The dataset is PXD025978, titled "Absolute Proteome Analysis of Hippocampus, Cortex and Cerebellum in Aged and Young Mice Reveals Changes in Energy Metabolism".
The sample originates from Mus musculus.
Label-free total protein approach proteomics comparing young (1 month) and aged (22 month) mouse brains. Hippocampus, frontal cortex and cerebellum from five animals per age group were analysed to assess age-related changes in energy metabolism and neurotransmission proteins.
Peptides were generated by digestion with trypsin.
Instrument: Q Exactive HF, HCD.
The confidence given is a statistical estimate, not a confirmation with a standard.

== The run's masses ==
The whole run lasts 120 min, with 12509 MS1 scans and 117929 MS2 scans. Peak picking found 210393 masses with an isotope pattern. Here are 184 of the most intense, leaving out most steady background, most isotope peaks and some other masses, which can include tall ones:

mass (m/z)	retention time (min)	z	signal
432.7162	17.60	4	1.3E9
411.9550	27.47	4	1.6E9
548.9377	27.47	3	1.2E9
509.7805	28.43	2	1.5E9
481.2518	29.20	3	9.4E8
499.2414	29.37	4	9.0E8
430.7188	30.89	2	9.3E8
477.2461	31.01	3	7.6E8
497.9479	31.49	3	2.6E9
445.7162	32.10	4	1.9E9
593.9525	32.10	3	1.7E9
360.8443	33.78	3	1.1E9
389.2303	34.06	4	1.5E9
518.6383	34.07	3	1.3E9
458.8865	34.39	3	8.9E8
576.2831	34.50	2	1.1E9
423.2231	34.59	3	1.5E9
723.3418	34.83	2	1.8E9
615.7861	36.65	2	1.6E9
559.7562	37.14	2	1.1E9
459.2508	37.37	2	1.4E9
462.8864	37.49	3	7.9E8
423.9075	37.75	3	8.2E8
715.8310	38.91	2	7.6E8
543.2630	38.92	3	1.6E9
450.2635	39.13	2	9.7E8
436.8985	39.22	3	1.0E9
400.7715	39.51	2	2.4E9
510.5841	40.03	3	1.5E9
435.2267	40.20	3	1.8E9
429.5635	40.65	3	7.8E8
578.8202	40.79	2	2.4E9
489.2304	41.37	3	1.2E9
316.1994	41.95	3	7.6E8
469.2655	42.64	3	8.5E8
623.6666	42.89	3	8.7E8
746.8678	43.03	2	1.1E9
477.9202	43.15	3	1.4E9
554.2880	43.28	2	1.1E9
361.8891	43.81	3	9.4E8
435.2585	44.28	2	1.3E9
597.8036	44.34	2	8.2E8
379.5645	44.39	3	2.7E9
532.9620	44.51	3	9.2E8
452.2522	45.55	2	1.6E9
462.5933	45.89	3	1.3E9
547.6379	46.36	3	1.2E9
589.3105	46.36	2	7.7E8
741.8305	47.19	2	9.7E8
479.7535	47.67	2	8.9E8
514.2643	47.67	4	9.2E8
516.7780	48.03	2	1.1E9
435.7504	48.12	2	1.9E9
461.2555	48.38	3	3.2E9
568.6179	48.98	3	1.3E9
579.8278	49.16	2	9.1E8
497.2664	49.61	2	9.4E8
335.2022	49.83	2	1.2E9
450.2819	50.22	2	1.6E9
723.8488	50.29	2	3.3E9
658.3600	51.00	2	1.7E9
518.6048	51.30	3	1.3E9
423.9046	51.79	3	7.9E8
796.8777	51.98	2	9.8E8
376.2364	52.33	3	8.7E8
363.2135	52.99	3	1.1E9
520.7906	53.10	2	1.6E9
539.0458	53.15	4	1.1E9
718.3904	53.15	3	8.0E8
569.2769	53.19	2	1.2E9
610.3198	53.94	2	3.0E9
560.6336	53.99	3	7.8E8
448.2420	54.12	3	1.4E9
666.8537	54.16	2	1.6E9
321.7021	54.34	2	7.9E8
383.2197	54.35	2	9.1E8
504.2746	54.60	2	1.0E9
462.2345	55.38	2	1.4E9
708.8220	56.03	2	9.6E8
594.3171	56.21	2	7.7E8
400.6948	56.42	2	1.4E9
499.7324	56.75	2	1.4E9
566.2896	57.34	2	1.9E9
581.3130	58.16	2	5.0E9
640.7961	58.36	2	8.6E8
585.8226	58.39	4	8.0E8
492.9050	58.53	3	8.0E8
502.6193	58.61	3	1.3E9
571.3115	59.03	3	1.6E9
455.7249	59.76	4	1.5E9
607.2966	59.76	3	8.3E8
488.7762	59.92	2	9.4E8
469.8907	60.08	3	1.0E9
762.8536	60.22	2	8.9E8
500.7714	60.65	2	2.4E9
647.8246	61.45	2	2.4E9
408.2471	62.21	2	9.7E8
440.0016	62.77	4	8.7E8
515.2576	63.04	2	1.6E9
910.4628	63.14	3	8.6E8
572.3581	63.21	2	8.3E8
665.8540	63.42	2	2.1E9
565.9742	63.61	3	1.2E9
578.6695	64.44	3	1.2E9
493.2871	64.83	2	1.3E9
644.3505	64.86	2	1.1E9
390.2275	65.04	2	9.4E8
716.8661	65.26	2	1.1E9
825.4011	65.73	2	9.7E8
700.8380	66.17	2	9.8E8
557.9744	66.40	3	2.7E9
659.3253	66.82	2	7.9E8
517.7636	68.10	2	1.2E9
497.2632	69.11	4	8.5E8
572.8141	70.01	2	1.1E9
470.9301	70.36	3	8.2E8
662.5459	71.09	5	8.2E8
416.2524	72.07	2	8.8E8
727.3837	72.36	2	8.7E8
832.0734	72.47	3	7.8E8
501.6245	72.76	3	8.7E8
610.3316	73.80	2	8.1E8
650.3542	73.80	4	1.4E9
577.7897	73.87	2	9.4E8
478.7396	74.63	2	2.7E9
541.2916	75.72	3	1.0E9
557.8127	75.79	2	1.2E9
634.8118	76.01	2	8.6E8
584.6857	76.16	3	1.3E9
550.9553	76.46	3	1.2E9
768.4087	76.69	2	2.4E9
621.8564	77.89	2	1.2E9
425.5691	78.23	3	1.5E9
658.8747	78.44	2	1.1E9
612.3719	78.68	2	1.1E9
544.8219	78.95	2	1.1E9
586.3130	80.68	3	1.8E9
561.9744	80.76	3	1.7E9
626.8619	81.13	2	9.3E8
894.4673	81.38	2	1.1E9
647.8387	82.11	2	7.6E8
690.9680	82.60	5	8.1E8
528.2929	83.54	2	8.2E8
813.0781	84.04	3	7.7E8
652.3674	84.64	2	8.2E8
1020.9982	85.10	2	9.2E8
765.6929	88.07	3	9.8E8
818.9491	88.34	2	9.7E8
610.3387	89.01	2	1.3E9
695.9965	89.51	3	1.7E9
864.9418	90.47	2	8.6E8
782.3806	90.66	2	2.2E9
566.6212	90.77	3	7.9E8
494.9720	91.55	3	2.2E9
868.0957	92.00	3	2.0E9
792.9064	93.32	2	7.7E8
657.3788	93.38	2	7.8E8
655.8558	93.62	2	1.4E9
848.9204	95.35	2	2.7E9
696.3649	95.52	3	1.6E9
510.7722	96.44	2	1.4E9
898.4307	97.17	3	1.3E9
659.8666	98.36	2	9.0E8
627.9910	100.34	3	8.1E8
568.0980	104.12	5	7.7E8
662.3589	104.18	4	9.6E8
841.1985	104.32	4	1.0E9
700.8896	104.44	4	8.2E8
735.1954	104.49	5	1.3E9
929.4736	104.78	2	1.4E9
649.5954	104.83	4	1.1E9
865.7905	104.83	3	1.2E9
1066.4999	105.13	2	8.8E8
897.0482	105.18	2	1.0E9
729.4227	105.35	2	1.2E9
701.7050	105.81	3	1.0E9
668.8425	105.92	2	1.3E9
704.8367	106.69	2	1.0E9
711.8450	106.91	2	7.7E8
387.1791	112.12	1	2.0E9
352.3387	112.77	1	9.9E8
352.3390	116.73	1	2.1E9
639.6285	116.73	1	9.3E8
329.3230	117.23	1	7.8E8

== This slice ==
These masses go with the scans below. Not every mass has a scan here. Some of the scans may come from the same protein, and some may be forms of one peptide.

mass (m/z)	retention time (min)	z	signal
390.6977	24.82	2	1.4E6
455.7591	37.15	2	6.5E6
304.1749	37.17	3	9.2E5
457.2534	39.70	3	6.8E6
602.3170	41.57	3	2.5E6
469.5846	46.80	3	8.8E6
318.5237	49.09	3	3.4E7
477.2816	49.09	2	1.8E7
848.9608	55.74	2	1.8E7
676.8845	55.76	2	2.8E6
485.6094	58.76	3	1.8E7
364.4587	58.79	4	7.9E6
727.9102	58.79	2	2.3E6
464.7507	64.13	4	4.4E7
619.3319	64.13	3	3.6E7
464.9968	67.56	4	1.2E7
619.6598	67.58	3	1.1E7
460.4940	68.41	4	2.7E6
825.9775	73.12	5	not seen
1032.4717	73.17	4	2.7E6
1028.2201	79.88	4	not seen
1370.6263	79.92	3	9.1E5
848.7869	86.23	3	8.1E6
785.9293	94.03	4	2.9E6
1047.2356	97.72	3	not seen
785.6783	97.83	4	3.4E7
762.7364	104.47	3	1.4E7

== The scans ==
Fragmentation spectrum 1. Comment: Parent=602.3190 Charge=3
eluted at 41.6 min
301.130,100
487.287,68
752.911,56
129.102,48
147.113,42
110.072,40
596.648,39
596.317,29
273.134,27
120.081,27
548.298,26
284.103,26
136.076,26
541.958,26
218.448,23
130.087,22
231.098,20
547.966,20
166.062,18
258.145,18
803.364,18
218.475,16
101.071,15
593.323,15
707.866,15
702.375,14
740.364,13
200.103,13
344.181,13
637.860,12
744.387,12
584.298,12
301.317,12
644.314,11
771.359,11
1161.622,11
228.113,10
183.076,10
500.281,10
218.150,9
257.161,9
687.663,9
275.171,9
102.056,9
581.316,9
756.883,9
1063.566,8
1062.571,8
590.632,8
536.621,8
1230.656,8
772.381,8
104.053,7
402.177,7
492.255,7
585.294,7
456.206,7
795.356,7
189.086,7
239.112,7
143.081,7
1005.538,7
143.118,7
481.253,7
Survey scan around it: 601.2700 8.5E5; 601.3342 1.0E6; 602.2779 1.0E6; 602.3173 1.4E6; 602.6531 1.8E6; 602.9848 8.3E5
Labelled peaks: 147.113 y1 +K, 275.171 y2 +Q, 500.281 y4 +PQ, 1062.571 y9, 1161.622 y10 +V, 581.316 y10^2, 637.860 y11^2 +I, 702.375 y12^2 +E, 752.911 y13^2 +T, 547.966 y14^3 +H, 301.130 b2 +YH, 402.177 b3 +T, 644.314 b5 +EI, 129.102 y1-H2O, 130.087 y1-NH3, 257.161 y2-H2O, 258.145 y2-NH3, 744.387 y13-NH3^2, 756.883 b13-H2O^2, 273.134 a2, 596.317 precursor-H2O^3, 596.648 precursor-NH3^3, 189.086 int TS, 231.098 int TE, 239.112 int HT, 344.181 int TEI, 101.071 Q immonium, 102.056 E immonium, 110.072 H immonium, 120.081 F immonium, 136.076 Y immonium, 548.298 y14^3 iso1, 1063.566 y9 iso1
Call: YHTEIVFARTSPQQK
P(correct): 0.99
Source protein: Sodium/potassium-transporting ATPase subunit alpha-1 (Atp1a1, Q8VDN2)

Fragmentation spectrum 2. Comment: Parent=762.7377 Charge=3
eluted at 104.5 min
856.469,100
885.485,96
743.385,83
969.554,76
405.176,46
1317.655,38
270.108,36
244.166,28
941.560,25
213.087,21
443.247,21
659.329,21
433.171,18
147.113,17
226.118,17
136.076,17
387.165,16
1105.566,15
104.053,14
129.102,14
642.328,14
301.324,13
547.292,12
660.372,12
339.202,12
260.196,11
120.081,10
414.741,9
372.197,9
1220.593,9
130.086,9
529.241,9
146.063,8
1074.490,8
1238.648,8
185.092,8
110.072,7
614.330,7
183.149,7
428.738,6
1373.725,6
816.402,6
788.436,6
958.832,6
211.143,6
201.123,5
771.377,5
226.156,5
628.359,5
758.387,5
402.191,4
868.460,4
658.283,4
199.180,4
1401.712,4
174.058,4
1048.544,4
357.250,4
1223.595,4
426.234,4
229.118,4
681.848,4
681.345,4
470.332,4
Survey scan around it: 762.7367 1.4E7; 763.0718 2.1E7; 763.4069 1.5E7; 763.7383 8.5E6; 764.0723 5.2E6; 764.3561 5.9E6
Labelled peaks: 147.113 y1 +K, 244.166 y2 +P, 357.250 y3 +L, 547.292 y5 +SC, 660.372 y6 +I, 788.436 y7 +Q, 885.485 y8 +P, 443.247 y8^2, 1048.544 y9 +Y, 1105.566 y10 +G, 1220.593 y11 +D, 1317.655 y12 +P, 659.329 y12^2, 402.191 b3 +MNR, 628.359 b5 +II, 743.385 b6 +D, 372.197 b6^2, 856.469 b7 +L, 428.738 b7^2, 969.554 b8 +I, 1238.648 b11 +PDG, 1401.712 b12 +Y, 129.102 y1-H2O, 130.086 y1-NH3, 226.156 y2-H2O, 868.460 y8-NH3, 941.560 a8, 1373.725 a12, 183.149 int IP-CO, 185.092 int PD-CO, 201.123 int IS, 211.143 int IP, 213.087 int PD, 226.118 int PQ, 229.118 int ID, 270.108 int PDG, 339.202 int PQI, 426.234 int PQIS, 433.171 int PDGY, 529.241 int PQISC, 642.328 int PQISCL, 658.283 int PDGYPQ, 104.053 M immonium, 136.076 Y immonium
Call: MNRIIDLIPDGYPQISCLPK
P(correct): 0.99
Source protein: Sodium/potassium-transporting ATPase subunit beta-3 (Atp1b3, P97370)

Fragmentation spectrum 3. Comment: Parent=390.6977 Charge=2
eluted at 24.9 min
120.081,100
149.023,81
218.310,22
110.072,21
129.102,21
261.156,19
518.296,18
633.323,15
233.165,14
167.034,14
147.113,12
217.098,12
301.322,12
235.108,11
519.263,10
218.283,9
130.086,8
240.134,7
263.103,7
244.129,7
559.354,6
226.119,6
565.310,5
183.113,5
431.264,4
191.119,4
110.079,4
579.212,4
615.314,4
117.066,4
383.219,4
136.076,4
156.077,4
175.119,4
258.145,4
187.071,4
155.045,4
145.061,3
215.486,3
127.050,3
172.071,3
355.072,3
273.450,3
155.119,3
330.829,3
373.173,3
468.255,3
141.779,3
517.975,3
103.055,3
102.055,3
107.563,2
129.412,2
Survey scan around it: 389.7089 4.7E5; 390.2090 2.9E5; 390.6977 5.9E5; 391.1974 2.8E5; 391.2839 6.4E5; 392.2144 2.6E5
Labelled peaks: 147.113 y1 +K, 261.156 y2 +N, 431.264 y4 +GL, 518.296 y5 +S, 633.323 y6 +D, 263.103 b2 +FD, 129.102 y1-H2O, 130.086 y1-NH3, 244.129 y2-NH3, 615.314 y6-H2O, 235.108 a2, 240.134 int SGL-H2O, 258.145 int SGL, 373.173 int DSGL, 120.081 F immonium
Call: FDSGLNK
P(correct): 0.85
Source protein: Sodium/potassium-transporting ATPase subunit beta-3 (Atp1b3, P97370)

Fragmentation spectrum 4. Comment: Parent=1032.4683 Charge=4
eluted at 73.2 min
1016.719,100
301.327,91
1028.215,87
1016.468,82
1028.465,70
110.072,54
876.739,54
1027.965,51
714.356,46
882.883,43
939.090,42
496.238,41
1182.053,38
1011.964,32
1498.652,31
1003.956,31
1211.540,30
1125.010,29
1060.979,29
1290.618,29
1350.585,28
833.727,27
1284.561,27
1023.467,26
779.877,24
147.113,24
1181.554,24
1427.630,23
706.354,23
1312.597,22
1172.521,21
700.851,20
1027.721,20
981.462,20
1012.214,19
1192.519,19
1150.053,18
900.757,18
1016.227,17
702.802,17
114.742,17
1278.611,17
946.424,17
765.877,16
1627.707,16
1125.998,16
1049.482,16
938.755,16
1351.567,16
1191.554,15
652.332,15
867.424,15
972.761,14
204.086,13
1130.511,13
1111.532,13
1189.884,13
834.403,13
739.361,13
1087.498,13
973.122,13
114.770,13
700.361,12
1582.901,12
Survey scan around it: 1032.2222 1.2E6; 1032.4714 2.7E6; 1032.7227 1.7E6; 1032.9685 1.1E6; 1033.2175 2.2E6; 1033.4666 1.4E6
Labelled peaks: 147.113 y1 +K, 496.238 y4 +SFD, 652.332 y6 +GV, 739.361 y7 +S, 867.424 y8 +Q, 981.462 y9 +N, 1211.540 y11 +TE, 1312.597 y12 +T, 1427.630 y13 +D, 1498.652 y14 +A, 1627.707 y15 +E, 882.883 y16^2 +H, 1284.561 y22^2, 714.356 b13^2, 779.877 b14^2 +M, 1003.956 b17^2 +WFD, 1060.979 b18^2 +N, 1125.010 b19^2 +Q, 1181.554 b20^2 +I, 833.727 b21^3 +H, 876.739 b22^3 +E, 938.755 b24^3 +AD, 1016.227 precursor-CH4SO^4, 1027.721 precursor-H2O^4, 1027.965 precursor-NH3^4, 110.072 H immonium, 939.090 b24^3 iso1, 1028.215 precursor-NH3^4 iso1, 1028.465 precursor-NH3^4 iso2, 1182.053 b20^2 iso1
Call: TGTLTQNRM[+15.9949]TVAHMWFDNQIHEADTTENQSGVSFDK isolated at M+1
P(correct): 0.55
Close rivals: TGTLTQNRM[+15.9949]TVAHMWFDN[+0.9840]QIHEADTTENQSGVSFDK (0.30)
Source protein: Sodium/potassium-transporting ATPase subunit alpha-1 (Atp1a1, Q8VDN2)

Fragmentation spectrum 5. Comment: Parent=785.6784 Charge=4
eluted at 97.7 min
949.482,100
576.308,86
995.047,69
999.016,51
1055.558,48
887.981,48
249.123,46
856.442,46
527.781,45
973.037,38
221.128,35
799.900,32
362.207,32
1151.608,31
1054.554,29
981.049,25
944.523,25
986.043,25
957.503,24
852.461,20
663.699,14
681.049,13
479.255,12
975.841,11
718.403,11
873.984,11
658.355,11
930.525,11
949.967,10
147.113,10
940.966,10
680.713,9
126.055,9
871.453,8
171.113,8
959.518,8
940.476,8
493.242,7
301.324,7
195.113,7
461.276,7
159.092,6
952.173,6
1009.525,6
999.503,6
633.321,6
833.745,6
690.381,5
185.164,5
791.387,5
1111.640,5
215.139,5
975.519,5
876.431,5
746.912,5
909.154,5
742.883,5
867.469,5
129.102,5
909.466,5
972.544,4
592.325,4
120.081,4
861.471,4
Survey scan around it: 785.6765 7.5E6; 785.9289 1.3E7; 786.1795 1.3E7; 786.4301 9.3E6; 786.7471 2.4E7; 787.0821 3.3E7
Labelled peaks: 147.113 y1 +K, 658.355 y5, 957.503 y8 +PTT, 479.255 y8^2, 1054.554 y9 +P, 527.781 y9^2, 1151.608 y10 +P, 576.308 y10^2, 171.113 b2 +GL, 867.469 b9, 718.403 b14^2, 746.912 b15^2 +G, 852.461 b17^2 +PN, 887.981 b18^2 +A, 592.325 b18^3, 944.523 b19^2 +L, 995.047 b20^2 +T, 663.699 b20^3, 129.102 y1-H2O, 940.476 y8-NH3, 986.043 b20-H2O^2, 195.113 int PP, 215.139 int LT, 159.092 W immonium
Call: GLTPARAAEILARDGPNALTPPPTTPEWVK
P(correct): 0.90
Source protein: Sodium/potassium-transporting ATPase subunit alpha-1 (Atp1a1, Q8VDN2)

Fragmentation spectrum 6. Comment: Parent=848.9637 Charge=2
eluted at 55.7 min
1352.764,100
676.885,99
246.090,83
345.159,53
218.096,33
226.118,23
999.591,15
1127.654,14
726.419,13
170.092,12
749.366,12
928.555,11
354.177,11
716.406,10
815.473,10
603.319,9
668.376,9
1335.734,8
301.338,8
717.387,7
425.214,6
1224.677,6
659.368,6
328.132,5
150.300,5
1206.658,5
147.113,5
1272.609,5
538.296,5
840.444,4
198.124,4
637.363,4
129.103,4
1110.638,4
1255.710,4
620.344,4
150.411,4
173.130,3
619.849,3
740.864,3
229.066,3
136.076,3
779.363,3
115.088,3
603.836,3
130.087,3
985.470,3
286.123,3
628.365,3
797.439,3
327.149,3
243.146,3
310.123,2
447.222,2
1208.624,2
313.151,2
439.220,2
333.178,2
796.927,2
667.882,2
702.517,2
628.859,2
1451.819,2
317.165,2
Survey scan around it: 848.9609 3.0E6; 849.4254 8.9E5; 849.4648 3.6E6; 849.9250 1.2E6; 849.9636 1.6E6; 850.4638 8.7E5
Labelled peaks: 147.113 y1 +K, 333.178 y3 +GE, 447.222 y4 +N, 603.319 y5 +R, 716.406 y6 +I, 815.473 y7 +V, 928.555 y8 +L, 999.591 y9 +A, 1127.654 y10 +Q, 1255.710 y11 +Q, 628.365 y11^2, 1352.764 y12 +P, 676.885 y12^2, 1451.819 y13 +V, 726.419 y13^2, 246.090 b2 +NM, 345.159 b3 +V, 129.103 y1-H2O, 130.087 y1-NH3, 619.849 y11-NH3^2, 1335.734 y12-NH3, 667.882 y12-H2O^2, 668.376 y12-NH3^2, 229.066 b2-NH3, 327.149 b3-H2O, 328.132 b3-NH3, 218.096 a2, 317.165 a3, 840.444 precursor-NH3^2, 198.124 int PQ-CO, 226.118 int PQ, 354.177 int PQQ, 425.214 int PQQA, 538.296 int PQQAL, 637.363 int PQQALV
Call: NMVPQQALVIRNGEK
P(correct): 0.99
Source protein: Sodium/potassium-transporting ATPase subunit alpha-1 (Atp1a1, Q8VDN2)

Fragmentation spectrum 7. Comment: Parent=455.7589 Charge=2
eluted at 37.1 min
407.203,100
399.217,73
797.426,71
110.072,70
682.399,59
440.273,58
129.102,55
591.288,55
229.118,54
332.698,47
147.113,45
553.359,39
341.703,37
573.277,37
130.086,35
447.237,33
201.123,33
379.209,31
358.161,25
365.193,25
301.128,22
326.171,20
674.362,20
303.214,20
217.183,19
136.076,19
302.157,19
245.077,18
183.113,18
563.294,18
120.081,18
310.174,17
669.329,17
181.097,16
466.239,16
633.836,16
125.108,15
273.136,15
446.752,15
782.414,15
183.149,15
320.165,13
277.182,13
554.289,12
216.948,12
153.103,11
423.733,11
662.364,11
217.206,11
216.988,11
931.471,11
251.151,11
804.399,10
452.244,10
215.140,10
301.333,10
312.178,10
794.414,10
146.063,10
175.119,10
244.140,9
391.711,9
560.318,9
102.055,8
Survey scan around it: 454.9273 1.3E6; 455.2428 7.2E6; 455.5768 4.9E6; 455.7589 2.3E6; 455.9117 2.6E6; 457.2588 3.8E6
Labelled peaks: 147.113 y1 +K, 303.214 y2 +R, 440.273 y3 +H, 553.359 y4 +L, 277.182 y4^2, 682.399 y5 +E, 341.703 y5^2, 797.426 y6 +D, 399.217 y6^2, 229.118 b2 +LD, 358.161 b3 +E, 129.102 y1-H2O, 130.086 y1-NH3, 332.698 y5-H2O^2, 201.123 a2, 446.752 precursor-H2O^2, 245.077 int DE, 251.151 int LH, 102.055 E immonium, 110.072 H immonium
Call: LDELHRK
P(correct): 0.98
Source protein: Sodium/potassium-transporting ATPase subunit alpha-1 (Atp1a1, Q8VDN2) (or a close relative)

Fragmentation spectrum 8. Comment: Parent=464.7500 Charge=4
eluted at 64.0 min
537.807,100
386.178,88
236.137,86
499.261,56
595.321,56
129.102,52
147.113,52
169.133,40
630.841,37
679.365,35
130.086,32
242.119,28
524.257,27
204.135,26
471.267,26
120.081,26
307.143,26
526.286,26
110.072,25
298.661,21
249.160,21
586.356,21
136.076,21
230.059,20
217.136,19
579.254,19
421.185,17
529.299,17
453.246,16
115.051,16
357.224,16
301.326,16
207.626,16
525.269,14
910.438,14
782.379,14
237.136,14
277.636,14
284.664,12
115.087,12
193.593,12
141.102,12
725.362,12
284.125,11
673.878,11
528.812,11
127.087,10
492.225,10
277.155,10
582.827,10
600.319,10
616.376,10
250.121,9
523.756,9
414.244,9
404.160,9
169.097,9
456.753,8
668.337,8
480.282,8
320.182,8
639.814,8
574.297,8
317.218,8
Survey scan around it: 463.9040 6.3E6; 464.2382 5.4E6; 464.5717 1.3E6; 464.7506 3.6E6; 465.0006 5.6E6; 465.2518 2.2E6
Labelled peaks: 147.113 y1 +K, 250.121 y2 +C, 307.143 y3 +G, 421.185 y4 +N, 492.225 y5 +A, 579.254 y6 +S, 537.807 y10^2, 595.321 y11^2 +D, 630.841 y12^2 +A, 679.365 y13^2 +P, 453.246 y13^3, 600.319 y17^3, 115.051 b2 +GG, 386.178 b4 +DR, 193.593 b4^2, 499.261 b5 +I, 298.661 b6^2 +P, 782.379 b8 +AD, 526.286 b10^2 +LR, 582.827 b11^2 +I, 129.102 y1-H2O, 130.086 y1-NH3, 404.160 y4-NH3, 529.299 y10-NH3^2, 673.878 b13-H2O^2, 471.267 a5, 141.102 int PA-CO, 169.097 int PA, 284.125 int PAD
Call: GGDRIPADLRIISANGCK
P(correct): 0.99
Source protein: Sodium/potassium-transporting ATPase subunit alpha-1 (Atp1a1, Q8VDN2)

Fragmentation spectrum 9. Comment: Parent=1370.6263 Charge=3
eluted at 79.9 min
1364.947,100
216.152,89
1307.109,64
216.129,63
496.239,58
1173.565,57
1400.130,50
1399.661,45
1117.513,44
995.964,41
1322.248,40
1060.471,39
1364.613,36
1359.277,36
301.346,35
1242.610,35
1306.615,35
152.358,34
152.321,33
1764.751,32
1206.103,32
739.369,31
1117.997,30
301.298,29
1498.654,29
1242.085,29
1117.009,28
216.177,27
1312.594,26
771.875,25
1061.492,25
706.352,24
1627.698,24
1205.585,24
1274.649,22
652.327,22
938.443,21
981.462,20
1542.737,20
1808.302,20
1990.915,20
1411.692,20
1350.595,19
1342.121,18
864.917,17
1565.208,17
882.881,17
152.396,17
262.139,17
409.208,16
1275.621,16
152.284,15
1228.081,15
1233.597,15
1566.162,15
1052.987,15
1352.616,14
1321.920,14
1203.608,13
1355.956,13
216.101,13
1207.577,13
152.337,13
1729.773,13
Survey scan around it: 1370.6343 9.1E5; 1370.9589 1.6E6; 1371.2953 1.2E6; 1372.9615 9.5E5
Labelled peaks: 262.139 y2 +DK, 409.208 y3 +F, 496.239 y4 +S, 652.327 y6 +GV, 739.369 y7 +S, 981.462 y9 +NQ, 1312.594 y12 +TTE, 1498.654 y14 +AD, 1627.698 y15 +E, 1764.751 y16 +H, 882.881 y16^2, 1060.471 y19^2 +NQI, 1117.997 y20^2 +D, 1203.608 b11, 1274.649 b12 +A, 1411.692 b13 +H, 706.352 b13^2, 1542.737 b14 +M, 771.875 b14^2, 864.917 b15^2 +W, 938.443 b16^2 +F, 1990.915 b17 +D, 995.964 b17^2, 1052.987 b18^2 +N, 1117.009 b19^2 +Q, 1173.565 b20^2 +I, 1242.085 b21^2 +H, 1306.615 b22^2 +E, 1342.121 b23^2 +A, 1565.208 b27^2, 1729.773 b30^2 +NQS, 1364.613 precursor-H2O^3, 1364.947 precursor-NH3^3, 1117.513 b19^2 iso1, 1307.109 b22^2 iso1
Call: TGTLTQNRMTVAHMWFDNQIHEADTTENQSGVSFDK
P(correct): 0.99
Source protein: Sodium/potassium-transporting ATPase subunit alpha-1 (Atp1a1, Q8VDN2)

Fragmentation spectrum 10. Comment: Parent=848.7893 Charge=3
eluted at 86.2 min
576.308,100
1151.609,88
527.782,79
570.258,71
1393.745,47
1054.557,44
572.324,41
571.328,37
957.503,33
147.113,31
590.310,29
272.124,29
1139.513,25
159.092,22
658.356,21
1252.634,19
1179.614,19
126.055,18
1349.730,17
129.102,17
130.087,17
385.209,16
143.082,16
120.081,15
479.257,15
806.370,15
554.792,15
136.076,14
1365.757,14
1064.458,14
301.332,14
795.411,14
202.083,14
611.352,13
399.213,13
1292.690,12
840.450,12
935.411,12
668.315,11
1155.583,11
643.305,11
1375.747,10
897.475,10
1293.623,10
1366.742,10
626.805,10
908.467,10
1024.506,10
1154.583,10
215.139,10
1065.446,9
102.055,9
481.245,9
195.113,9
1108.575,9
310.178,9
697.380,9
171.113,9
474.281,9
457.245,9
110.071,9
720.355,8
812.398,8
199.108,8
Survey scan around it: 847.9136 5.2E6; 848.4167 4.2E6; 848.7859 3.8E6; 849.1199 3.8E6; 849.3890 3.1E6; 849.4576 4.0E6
Against scan 5, this peptide measures about 595.34 Da lighter. The peaks in common include scan 5's y1, y5, y8, y8^2, y9, y9^2, y10 and y10^2. Shifted by that mass, divided by the ion's charge: that scan's b9 to 272.124 (b3 here), b17^2 to 554.792 (b11^2 here), b18^2 to 590.310 (b12^2 here), b20^2 to 697.380 (b14^2 here).
Labelled peaks: 147.113 y1 +K, 658.356 y5, 957.503 y8 +PTT, 479.257 y8^2, 1054.557 y9 +P, 527.782 y9^2, 1151.609 y10 +P, 576.308 y10^2, 143.082 b2 +AA, 272.124 b3 +E, 385.209 b4 +I, 840.450 b8, 897.475 b9 +G, 1108.575 b11 +PN, 554.792 b11^2, 1179.614 b12 +A, 590.310 b12^2, 1292.690 b13 +L, 1393.745 b14 +T, 697.380 b14^2, 129.102 y1-H2O, 130.087 y1-NH3, 1365.757 a14, 171.113 int TP-CO, 195.113 int PP, 199.108 int TP, 215.139 int LT, 102.055 E immonium, 159.092 W immonium
Call: AAEILARDGPNALTPPPTTPEWVK
P(correct): 0.99
Source protein: Sodium/potassium-transporting ATPase subunit alpha-1 (Atp1a1, Q8VDN2)

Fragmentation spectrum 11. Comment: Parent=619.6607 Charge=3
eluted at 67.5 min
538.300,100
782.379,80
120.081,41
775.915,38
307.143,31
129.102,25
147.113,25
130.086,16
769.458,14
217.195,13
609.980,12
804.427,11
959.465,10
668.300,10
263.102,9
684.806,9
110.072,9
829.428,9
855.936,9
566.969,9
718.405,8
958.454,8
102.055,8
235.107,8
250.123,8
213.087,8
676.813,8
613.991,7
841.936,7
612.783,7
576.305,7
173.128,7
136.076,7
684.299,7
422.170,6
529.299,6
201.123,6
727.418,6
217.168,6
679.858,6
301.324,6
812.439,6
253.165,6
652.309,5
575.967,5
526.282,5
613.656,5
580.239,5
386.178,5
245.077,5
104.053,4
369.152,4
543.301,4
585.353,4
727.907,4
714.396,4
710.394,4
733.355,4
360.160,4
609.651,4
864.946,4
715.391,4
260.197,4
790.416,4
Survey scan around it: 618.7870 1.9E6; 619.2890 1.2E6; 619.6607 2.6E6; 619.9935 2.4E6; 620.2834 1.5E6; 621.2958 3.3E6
Relative to scan 8, this peptide measures about 0.99 Da heavier. The peaks in common include that scan's b4, b8, b10^2, y1, y2 and y3. Moved by the same mass, divided by the ion's charge: scan 8's y4 to 422.170, y6 to 580.239, y10^2 to 538.300, y13^2 to 679.858.
Labelled peaks: 147.113 y1 +K, 250.123 y2 +C, 307.143 y3 +G, 422.170 y4 +N[+0.9840], 580.239 y6 +SA, 538.300 y10^2, 679.858 y13^2 +PAD, 543.301 y15^3 +RI, 386.178 b4, 782.379 b8, 526.282 b10^2 +LR, 718.405 b14^2, 775.915 b15^2 +N[+0.9840], 804.427 b16^2 +G, 855.936 b17^2 +C, 129.102 y1-H2O, 130.086 y1-NH3, 529.299 y10-H2O^2, 369.152 b4-NH3, 613.656 precursor-H2O^3, 173.128 int IS-CO, 201.123 int IS, 613.991 precursor-H2O^3 iso1
Call: GGDRIPADLRIISAN[+0.9840]GCK
P(correct): 0.99
Source protein: Sodium/potassium-transporting ATPase subunit alpha-1 (Atp1a1, Q8VDN2)

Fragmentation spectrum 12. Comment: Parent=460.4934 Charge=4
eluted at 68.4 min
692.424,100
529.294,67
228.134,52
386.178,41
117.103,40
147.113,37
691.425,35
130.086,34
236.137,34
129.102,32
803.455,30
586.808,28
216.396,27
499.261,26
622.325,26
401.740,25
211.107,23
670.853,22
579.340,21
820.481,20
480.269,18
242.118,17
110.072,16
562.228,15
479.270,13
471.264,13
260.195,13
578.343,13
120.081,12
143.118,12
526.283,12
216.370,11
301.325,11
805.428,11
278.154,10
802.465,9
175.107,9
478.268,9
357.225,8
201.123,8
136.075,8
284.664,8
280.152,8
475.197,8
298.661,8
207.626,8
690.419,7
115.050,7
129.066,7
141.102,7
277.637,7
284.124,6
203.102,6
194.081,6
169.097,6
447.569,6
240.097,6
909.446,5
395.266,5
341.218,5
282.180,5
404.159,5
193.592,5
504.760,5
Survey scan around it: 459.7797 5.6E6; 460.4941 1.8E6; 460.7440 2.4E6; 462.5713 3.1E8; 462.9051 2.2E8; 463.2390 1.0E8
Against scan 8, this peptide measures about 17.03 Da lighter. The peaks in common include scan 8's b2, b4, b4^2, b5, b6^2, b10^2 and y1. Shifted by that mass, divided by the ion's charge: scan 8's y4 to 404.159, y5 to 475.197, y6 to 562.228, y10^2 to 529.294, y11^2 to 586.808.
Labelled peaks: 147.113 y1 +K, 404.159 y4 +N[-17.0265]GC, 475.197 y5 +A, 562.228 y6 +S, 529.294 y10^2, 586.808 y11^2 +D, 622.325 y12^2 +A, 670.853 y13^2 +P, 447.569 y13^3, 115.050 b2 +GG, 386.178 b4 +DR, 193.592 b4^2, 499.261 b5 +I, 298.661 b6^2 +P, 526.283 b10^2, 479.270 b14^3, 129.102 y1-H2O, 130.086 y1-NH3, 471.264 a5, 282.180 int IPA, 284.124 int PAD
Call: GGDRIPADLRIISAN[-17.0265]GCK
P(correct): 0.70
Source protein: Sodium/potassium-transporting ATPase subunit alpha-1 (Atp1a1, Q8VDN2), if the peptide is right

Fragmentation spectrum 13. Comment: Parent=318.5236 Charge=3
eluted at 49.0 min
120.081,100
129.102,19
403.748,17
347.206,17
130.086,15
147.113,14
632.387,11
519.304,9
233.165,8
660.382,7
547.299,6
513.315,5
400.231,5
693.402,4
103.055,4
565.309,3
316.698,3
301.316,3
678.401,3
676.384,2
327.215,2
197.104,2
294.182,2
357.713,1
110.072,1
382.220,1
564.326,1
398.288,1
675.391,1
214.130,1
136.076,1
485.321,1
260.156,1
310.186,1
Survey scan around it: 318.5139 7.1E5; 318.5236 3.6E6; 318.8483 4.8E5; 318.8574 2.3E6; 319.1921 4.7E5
Labelled peaks: 147.113 y1 +K, 294.182 y2 +F, 693.402 y6, 347.206 y6^2, 403.748 y7^2 +L, 660.382 b6, 129.102 y1-H2O, 130.086 y1-NH3, 675.391 y6-H2O, 676.384 y6-NH3, 233.165 a2, 632.387 a6, 214.130 int GR, 327.215 int LGR, 400.231 int GRVS, 120.081 F immonium
Call: FLGRVSFK
P(correct): 0.99
Source protein: Sodium/potassium-transporting ATPase subunit beta-3 (Atp1b3, P97370)

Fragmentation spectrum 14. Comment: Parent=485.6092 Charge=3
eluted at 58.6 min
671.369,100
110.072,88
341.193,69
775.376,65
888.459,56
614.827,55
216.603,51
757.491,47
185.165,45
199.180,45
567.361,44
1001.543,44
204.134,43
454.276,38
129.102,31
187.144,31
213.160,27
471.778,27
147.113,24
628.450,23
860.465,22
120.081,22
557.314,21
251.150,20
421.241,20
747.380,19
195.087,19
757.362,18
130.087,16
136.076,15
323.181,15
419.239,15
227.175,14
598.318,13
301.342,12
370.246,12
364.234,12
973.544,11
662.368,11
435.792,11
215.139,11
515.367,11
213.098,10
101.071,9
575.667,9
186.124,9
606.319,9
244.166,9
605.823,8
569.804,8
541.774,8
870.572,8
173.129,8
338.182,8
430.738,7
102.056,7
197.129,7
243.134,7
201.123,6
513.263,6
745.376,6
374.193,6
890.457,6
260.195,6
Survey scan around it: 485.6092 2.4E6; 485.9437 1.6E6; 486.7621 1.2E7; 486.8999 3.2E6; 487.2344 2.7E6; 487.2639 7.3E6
Labelled peaks: 147.113 y1 +K, 204.134 y2 +G, 341.193 y3 +H, 454.276 y4 +L, 567.361 y5 +L, 557.314 y10^2, 614.827 y11^2 +D, 671.369 y12^2 +L, 227.175 b2 +IL, 775.376 b7, 888.459 b8 +I, 1001.543 b9 +L, 129.102 y1-H2O, 130.087 y1-NH3, 186.124 y2-H2O, 323.181 y3-H2O, 605.823 y11-H2O^2, 606.319 y11-NH3^2, 662.368 y12-H2O^2, 757.362 b7-H2O, 199.180 a2, 747.380 a7, 860.465 a8, 973.544 a9, 173.129 int SI-CO, 195.087 int HG, 201.123 int SI, 251.150 int LH, 364.234 int LLH, 110.072 H immonium
Call: ILDRCSSILLHGK
P(correct): 0.99
Source protein: Sodium/potassium-transporting ATPase subunit alpha-1 (Atp1a1, Q8VDN2)

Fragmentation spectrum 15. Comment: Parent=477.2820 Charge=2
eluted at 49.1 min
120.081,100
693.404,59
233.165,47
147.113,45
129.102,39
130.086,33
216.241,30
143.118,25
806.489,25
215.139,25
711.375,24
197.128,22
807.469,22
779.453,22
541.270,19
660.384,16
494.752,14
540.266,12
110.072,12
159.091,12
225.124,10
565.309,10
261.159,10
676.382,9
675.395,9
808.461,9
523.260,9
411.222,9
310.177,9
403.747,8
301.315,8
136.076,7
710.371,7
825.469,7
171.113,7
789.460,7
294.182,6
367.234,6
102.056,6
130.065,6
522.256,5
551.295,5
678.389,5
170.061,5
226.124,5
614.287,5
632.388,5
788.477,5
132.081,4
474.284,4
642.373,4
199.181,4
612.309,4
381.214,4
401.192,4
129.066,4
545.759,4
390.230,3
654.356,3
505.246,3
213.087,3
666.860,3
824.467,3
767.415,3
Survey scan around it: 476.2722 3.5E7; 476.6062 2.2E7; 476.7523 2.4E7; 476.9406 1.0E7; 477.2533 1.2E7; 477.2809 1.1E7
Same neutral mass as scan 13, at another charge and at about the same time. Shared peaks include scan 13's b6, y1, y2, y6 and y7^2.
Labelled peaks: 147.113 y1 +K, 294.182 y2 +F, 381.214 y3 +S, 693.404 y6 +GRV, 806.489 y7 +L, 403.747 y7^2, 261.159 b2 +FL, 474.284 b4 +GR, 660.384 b6 +VS, 129.102 y1-H2O, 130.086 y1-NH3, 675.395 y6-H2O, 676.382 y6-NH3, 788.477 y7-H2O, 789.460 y7-NH3, 642.373 b6-H2O, 233.165 a2, 632.388 a6, 143.118 int LG-CO, 171.113 int LG, 120.081 F immonium
Call: FLGRVSFK
P(correct): 0.99
Source protein: Sodium/potassium-transporting ATPase subunit beta-3 (Atp1b3, P97370)

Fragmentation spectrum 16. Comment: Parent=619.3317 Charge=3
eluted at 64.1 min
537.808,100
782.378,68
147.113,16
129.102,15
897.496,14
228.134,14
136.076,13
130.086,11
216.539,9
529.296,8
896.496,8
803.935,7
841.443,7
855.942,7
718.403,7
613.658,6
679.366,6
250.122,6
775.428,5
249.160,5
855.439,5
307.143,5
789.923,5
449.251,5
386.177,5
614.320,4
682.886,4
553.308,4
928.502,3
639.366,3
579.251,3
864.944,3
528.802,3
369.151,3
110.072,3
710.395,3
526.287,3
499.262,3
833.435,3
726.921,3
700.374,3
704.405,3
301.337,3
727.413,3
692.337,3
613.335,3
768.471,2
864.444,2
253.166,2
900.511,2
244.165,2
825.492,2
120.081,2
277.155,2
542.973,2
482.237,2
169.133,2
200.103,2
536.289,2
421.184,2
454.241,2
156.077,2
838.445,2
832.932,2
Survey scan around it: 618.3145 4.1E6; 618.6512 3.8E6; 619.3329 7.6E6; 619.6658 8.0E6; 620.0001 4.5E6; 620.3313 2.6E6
Same neutral mass as scan 8, in a different charge state and at about the same time. The peaks in common include scan 8's b10^2, y1, y2, y3, y4, y6, y10^2 and y13^2.
Labelled peaks: 147.113 y1 +K, 250.122 y2 +C, 307.143 y3 +G, 421.184 y4 +N, 579.251 y6 +SA, 692.337 y7 +I, 537.808 y10^2 +LRI, 679.366 y13^2 +PAD, 542.973 y15^3 +RI, 386.177 b4, 499.262 b5 +I, 782.378 b8 +PAD, 526.287 b10^2 +LR, 639.366 b12^2 +II, 682.886 b13^2 +S, 718.403 b14^2 +A, 775.428 b15^2 +N, 803.935 b16^2 +G, 855.439 b17^2 +C, 129.102 y1-H2O, 130.086 y1-NH3, 528.802 y10-H2O^2, 529.296 y10-NH3^2, 369.151 b4-NH3, 482.237 b5-NH3, 613.335 precursor-H2O^3, 613.658 precursor-NH3^3, 553.308 int PADLR, 855.942 b17^2 iso1
Call: GGDRIPADLRIISANGCK
P(correct): 0.99
Source protein: Sodium/potassium-transporting ATPase subunit alpha-1 (Atp1a1, Q8VDN2)

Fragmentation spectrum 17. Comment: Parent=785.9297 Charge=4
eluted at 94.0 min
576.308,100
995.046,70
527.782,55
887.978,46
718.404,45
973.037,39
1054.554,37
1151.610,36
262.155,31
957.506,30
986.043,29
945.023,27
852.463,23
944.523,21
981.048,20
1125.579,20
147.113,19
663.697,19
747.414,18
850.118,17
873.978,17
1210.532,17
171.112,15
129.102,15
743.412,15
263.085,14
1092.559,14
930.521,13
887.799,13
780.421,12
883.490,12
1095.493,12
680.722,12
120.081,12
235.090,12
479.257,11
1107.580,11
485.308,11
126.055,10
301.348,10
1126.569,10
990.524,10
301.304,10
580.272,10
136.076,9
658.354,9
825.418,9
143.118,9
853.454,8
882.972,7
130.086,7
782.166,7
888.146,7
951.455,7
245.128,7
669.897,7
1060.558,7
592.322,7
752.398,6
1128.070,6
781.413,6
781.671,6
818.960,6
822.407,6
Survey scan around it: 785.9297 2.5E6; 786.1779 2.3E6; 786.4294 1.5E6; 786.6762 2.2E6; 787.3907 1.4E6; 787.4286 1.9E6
Labelled peaks: 147.113 y1 +K, 658.354 y5, 957.506 y8 +PTT, 479.257 y8^2, 1054.554 y9 +P, 527.782 y9^2, 1151.610 y10 +P, 576.308 y10^2, 990.524 y28^3, 171.112 b2 +GL, 718.404 b14^2, 852.463 b17^2 +GPN, 887.978 b18^2 +A, 592.322 b18^3, 944.523 b19^2 +L, 995.046 b20^2 +T, 663.697 b20^3, 129.102 y1-H2O, 130.086 y1-NH3, 986.043 b20-H2O^2, 143.118 a2, 781.413 precursor-NH3^4, 945.023 b19^2 iso1
Call: GLTPARAAEILARDGPNALTPPPTTPEWVK isolated at M+1
P(correct): 0.90
Source protein: Sodium/potassium-transporting ATPase subunit alpha-1 (Atp1a1, Q8VDN2)

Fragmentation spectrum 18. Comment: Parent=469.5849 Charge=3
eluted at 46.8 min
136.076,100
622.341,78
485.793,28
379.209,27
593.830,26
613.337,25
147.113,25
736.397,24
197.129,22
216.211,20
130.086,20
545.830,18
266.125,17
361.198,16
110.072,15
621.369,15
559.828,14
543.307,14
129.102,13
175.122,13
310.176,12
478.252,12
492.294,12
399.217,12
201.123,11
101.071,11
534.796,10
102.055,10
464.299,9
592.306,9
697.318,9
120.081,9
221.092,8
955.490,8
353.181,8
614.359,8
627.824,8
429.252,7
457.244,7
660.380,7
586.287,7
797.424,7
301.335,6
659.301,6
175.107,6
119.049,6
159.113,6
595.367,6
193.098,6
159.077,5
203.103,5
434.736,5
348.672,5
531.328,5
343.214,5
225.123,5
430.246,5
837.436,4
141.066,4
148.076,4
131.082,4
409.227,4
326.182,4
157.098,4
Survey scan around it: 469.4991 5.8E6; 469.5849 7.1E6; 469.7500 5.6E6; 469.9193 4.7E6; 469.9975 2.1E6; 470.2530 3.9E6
Labelled peaks: 175.122 y1 +R, 343.214 y3 +PA, 614.359 y6 +GLT, 429.252 y8^2 +SR, 485.793 y9^2 +L, 543.307 y10^2 +D, 593.830 y11^2 +T, 622.341 y12^2 +G, 221.092 b2 +YG, 326.182 y3-NH3, 534.796 y10-NH3^2, 613.337 y12-H2O^2, 193.098 a2, 136.076 Y immonium
Call: YGTDLSRGLTPAR
P(correct): 0.99
Source protein: Sodium/potassium-transporting ATPase subunit alpha-1 (Atp1a1, Q8VDN2)
Probable second peptide in the scan: HQLLEADISAHEDRLK (4+, m/z 469.50): 147.113 y1, 266.125 b2, 379.209 b3, 492.294 b4, 531.328 y4, 797.424 y6, 955.490 y8

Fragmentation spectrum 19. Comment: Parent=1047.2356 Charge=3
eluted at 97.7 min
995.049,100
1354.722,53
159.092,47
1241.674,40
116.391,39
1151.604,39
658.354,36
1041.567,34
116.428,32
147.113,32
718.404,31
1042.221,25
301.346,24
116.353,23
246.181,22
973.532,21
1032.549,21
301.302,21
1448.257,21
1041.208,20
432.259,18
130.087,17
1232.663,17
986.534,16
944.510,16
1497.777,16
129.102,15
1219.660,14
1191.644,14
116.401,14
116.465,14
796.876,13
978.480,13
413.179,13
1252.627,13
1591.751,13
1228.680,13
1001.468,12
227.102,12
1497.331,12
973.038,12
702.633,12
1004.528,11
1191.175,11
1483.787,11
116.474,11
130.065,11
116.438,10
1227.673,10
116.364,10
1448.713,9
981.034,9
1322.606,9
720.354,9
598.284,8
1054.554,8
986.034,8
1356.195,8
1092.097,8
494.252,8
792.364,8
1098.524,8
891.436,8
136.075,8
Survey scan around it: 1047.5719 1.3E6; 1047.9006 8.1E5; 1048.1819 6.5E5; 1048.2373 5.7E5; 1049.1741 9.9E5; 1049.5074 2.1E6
Same neutral mass as scan 5, at another charge and at about the same time. The peaks in common include scan 5's b14^2, b20^2, y1, y5, y9 and y10.
Labelled peaks: 147.113 y1 +K, 246.181 y2 +V, 432.259 y3 +W, 658.354 y5 +PE, 1054.554 y9, 1151.604 y10 +P, 718.404 b14^2, 995.049 b20^2, 1092.097 b22^2 +PP, 1241.674 b25^2 +PTT, 1354.722 b27^2 +PE, 129.102 y1-H2O, 130.087 y1-NH3, 986.034 b20-H2O^2, 986.534 b20-NH3^2, 1232.663 b25-H2O^2, 1041.567 precursor-NH3^3, 227.102 int PE, 413.179 int PEW, 159.092 W immonium
Call: GLTPARAAEILARDGPNALTPPPTTPEWVK
P(correct): 0.90
Source protein: Sodium/potassium-transporting ATPase subunit alpha-1 (Atp1a1, Q8VDN2)

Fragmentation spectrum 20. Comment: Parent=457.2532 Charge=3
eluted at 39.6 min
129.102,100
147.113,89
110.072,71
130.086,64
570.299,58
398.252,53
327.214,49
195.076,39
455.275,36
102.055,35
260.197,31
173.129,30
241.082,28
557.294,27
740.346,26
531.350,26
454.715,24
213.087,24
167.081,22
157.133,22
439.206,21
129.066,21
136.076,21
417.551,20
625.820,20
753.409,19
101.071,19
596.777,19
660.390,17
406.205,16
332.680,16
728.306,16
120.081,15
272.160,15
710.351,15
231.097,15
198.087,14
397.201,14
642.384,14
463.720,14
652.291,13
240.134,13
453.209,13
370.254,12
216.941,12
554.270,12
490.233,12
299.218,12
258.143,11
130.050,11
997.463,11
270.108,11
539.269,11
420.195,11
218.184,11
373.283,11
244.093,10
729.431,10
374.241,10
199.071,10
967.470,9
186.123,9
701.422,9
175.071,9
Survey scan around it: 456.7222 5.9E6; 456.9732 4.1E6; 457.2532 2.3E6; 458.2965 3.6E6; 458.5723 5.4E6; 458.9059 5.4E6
Labelled peaks: 147.113 y1 +K, 260.197 y2 +L, 373.283 y3 +L, 531.350 y5 +SA, 660.390 y6 +E, 327.214 b3 +RAV, 398.252 b4 +A, 455.275 b5 +G, 570.299 b6 +D, 710.351 b8 +AS[-18.0106], 463.720 b10^2 +ES, 997.463 b11 +A, 129.102 y1-H2O, 130.086 y1-NH3, 642.384 y6-H2O, 454.715 b10-H2O^2, 490.233 b11-H2O^2, 299.218 a3, 370.254 a4, 244.093 int AGD, 270.108 int AS[-18.0106]E, 272.160 int SAL, 102.055 E immonium
Call: RAVAGDAS[-18.0106]ESALLK
P(correct): 0.80
Close rivals: RAVAGDASE[-18.0106]SALLK (0.05)
Source protein: Sodium/potassium-transporting ATPase subunit alpha-1 (Atp1a1, Q8VDN2)

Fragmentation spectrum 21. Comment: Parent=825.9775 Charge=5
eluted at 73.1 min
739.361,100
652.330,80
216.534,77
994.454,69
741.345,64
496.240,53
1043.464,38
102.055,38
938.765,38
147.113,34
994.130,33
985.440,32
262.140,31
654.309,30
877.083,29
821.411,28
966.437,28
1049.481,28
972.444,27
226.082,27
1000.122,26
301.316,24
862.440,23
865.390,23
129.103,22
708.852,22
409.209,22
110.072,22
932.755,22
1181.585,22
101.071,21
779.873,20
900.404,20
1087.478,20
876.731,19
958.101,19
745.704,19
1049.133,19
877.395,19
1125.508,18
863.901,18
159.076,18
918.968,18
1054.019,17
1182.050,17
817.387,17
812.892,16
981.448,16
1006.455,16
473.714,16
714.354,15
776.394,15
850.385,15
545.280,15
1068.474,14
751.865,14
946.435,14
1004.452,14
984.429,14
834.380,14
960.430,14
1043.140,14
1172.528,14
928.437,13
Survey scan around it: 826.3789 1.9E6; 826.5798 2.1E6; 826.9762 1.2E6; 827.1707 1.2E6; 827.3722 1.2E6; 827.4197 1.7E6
Relative to scan 9, the neutral mass is about 15.99 Da heavier. The peaks in common include scan 9's y2, y3, y4, y6, y7 and y9. Shifted by that mass, divided by the ion's charge: that scan's b13^2 to 714.354, b14^2 to 779.873, b16^2 to 946.435.
Labelled peaks: 147.113 y1 +K, 262.140 y2 +D, 409.209 y3 +F, 496.240 y4 +S, 652.330 y6 +GV, 739.361 y7 +S, 981.448 y9 +NQ, 159.076 b2 +TG, 714.354 b13^2, 779.873 b14^2 +M, 946.435 b16^2 +WF, 876.731 b22^3, 900.404 b23^3 +A, 938.765 b24^3 +D, 972.444 b25^3 +T, 1049.133 b27^3 +TE, 129.103 y1-H2O, 850.385 y8-NH3, 994.454 y18-H2O^2, 863.901 b15-H2O^2, 101.071 Q immonium, 102.055 E immonium, 110.072 H immonium
Call: TGTLTQNRM[+15.9949]TVAHMWFDNQIHEADTTENQSGVSFDK
P(correct): 0.85
Close rivals: TGTLTQNRMTVAHM[+15.9949]WFDNQIHEADTTENQSGVSFDK (0.05)
Source protein: Sodium/potassium-transporting ATPase subunit alpha-1 (Atp1a1, Q8VDN2)

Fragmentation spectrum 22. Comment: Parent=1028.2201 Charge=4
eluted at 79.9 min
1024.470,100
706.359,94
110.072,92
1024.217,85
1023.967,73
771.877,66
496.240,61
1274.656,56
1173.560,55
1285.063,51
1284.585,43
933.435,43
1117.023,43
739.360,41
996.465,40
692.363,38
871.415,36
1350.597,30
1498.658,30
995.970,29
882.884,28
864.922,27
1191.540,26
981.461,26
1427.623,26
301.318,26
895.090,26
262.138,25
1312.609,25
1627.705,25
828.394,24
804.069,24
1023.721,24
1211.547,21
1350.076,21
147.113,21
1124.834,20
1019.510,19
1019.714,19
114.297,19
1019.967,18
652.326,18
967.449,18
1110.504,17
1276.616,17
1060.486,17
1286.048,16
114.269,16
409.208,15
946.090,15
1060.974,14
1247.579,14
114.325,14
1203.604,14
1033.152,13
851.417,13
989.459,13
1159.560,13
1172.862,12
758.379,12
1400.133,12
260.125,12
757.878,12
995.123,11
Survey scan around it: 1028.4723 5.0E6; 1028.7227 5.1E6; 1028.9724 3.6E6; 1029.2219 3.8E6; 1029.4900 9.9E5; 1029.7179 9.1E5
Same neutral mass as scan 9, at another charge and at about the same time. Recurring here: that scan's y6, y7, y9, y12, y14, y15, y16^2 and y19^2.
Labelled peaks: 147.113 y1 +K, 262.138 y2 +D, 409.208 y3 +F, 496.240 y4 +S, 652.326 y6 +GV, 739.360 y7 +S, 981.461 y9 +NQ, 1110.504 y10 +E, 1211.547 y11 +T, 1312.609 y12 +T, 1427.623 y13 +D, 1498.658 y14 +A, 1627.705 y15 +E, 882.884 y16^2 +H, 1060.486 y19^2 +NQI, 1191.540 y21^2 +FD, 1284.585 y22^2 +W, 1350.076 y23^2 +M, 946.090 y24^3 +H, 260.125 b3 +TGT, 1203.604 b11, 1274.656 b12 +A, 706.359 b13^2 +H, 771.877 b14^2 +M, 864.922 b15^2 +W, 995.970 b17^2 +FD, 1117.023 b19^2 +NQ, 1173.560 b20^2 +I, 828.394 b21^3 +H, 871.415 b22^3 +E, 895.090 b23^3 +A, 933.435 b24^3 +D, 1023.721 precursor-H2O^4, 1023.967 precursor-NH3^4, 110.072 H immonium, 996.465 b17^2 iso1, 1024.217 precursor-NH3^4 iso1, 1024.470 precursor-NH3^4 iso2
Call: TGTLTQNRMTVAHMWFDNQIHEADTTENQSGVSFDK
P(correct): 0.99
Source protein: Sodium/potassium-transporting ATPase subunit alpha-1 (Atp1a1, Q8VDN2)

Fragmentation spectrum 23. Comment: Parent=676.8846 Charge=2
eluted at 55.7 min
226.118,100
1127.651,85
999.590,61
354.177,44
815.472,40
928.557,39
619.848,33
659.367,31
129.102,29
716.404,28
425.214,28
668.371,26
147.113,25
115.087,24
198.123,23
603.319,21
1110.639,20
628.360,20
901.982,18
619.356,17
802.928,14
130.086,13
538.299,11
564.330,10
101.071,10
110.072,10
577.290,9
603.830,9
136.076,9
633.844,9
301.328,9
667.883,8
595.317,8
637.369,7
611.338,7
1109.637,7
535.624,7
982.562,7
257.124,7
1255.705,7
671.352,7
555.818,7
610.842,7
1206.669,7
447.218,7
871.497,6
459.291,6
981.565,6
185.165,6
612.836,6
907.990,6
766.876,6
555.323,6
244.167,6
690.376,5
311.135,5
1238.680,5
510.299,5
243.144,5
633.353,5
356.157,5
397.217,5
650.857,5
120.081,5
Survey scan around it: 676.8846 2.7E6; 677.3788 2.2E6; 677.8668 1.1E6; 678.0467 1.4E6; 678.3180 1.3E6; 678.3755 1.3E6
Against scan 6, the neutral mass is about 344.16 Da lighter. The two peak together, so the shorter may have broken off the longer in the ion source. The peaks in common include scan 6's y5, y6, y7, y8, y9, y10, y11 and y11^2.
Labelled peaks: 147.113 y1 +K, 447.218 y4 +NGE, 603.319 y5 +R, 716.404 y6 +I, 815.472 y7 +V, 928.557 y8 +L, 999.590 y9 +A, 1127.651 y10 +Q, 564.330 y10^2, 1255.705 y11 +Q, 628.360 y11^2, 226.118 b2 +PQ, 354.177 b3 +Q, 425.214 b4 +A, 538.299 b5 +L, 637.369 b6 +V, 1206.669 b11, 603.830 b11^2, 129.102 y1-H2O, 130.086 y1-NH3, 982.562 y9-NH3, 1109.637 y10-H2O, 555.323 y10-H2O^2, 555.818 y10-NH3^2, 1238.680 y11-NH3, 619.848 y11-NH3^2, 619.356 b6-H2O, 595.317 b11-NH3^2, 198.123 a2, 397.217 a4, 667.883 precursor-H2O^2, 668.371 precursor-NH3^2, 257.124 int QQ, 101.071 Q immonium
Call: PQQALVIRNGEK
P(correct): 0.99
Source protein: Sodium/potassium-transporting ATPase subunit alpha-1 (Atp1a1, Q8VDN2)

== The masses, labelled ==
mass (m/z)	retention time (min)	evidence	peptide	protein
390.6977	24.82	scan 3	FDSGLNK	Atp1b3
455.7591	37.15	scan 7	LDELHRK	Atp1a1 (or a close relative)
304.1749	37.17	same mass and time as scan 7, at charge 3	LDELHRK	Atp1a1 (or a close relative)
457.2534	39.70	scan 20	RAVAGDAS[-18.0106]ESALLK (site uncertain)	Atp1a1
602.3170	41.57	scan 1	YHTEIVFARTSPQQK	Atp1a1
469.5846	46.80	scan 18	YGTDLSRGLTPAR	Atp1a1
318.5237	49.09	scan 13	FLGRVSFK	Atp1b3
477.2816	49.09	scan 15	FLGRVSFK	Atp1b3
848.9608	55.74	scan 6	NMVPQQALVIRNGEK	Atp1a1
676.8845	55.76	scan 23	PQQALVIRNGEK	Atp1a1
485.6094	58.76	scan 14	ILDRCSSILLHGK	Atp1a1
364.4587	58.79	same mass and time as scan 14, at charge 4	ILDRCSSILLHGK	Atp1a1
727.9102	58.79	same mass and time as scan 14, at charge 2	ILDRCSSILLHGK	Atp1a1
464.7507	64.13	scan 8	GGDRIPADLRIISANGCK	Atp1a1
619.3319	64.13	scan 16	GGDRIPADLRIISANGCK	Atp1a1
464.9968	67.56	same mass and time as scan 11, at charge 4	GGDRIPADLRIISAN[+0.9840]GCK	Atp1a1
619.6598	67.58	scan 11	GGDRIPADLRIISAN[+0.9840]GCK	Atp1a1
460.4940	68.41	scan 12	GGDRIPADLRIISAN[-17.0265]GCK (uncertain)	Atp1a1, if the peptide is right
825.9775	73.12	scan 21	TGTLTQNRM[+15.9949]TVAHMWFDNQIHEADTTENQSGVSFDK (site uncertain)	Atp1a1
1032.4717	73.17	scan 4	TGTLTQNRM[+15.9949]TVAHMWFDNQIHEADTTENQSGVSFDK isolated at M+1 (modification uncertain)	Atp1a1
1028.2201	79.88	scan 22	TGTLTQNRMTVAHMWFDNQIHEADTTENQSGVSFDK	Atp1a1
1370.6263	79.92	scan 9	TGTLTQNRMTVAHMWFDNQIHEADTTENQSGVSFDK	Atp1a1
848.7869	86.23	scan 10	AAEILARDGPNALTPPPTTPEWVK	Atp1a1
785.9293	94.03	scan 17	GLTPARAAEILARDGPNALTPPPTTPEWVK isolated at M+1	Atp1a1
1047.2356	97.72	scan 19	GLTPARAAEILARDGPNALTPPPTTPEWVK	Atp1a1
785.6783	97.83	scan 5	GLTPARAAEILARDGPNALTPPPTTPEWVK	Atp1a1
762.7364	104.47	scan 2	MNRIIDLIPDGYPQISCLPK	Atp1b3

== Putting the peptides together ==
- Scans 1, 4, 5, 6, 7, 8, 9, 10, 11, 14, 16, 17, 18, 19, 20, 21, 22 and 23: 11 peptides of Sodium/potassium-transporting ATPase subunit alpha-1 (Atp1a1, Q8VDN2). These scans cover residues 48-91, 163-177, 195-212, 378-413, 445-458, 514-526 and 684-698 of its 1023 residues. 1 of the peptides could also come from a close relative. Scan 12 may belong here too.
- Scans 2, 3, 13 and 15: 3 peptides of Sodium/potassium-transporting ATPase subunit beta-3 (Atp1b3, P97370). These scans cover residues 175-194, 236-242 and 266-273 of its 278 residues.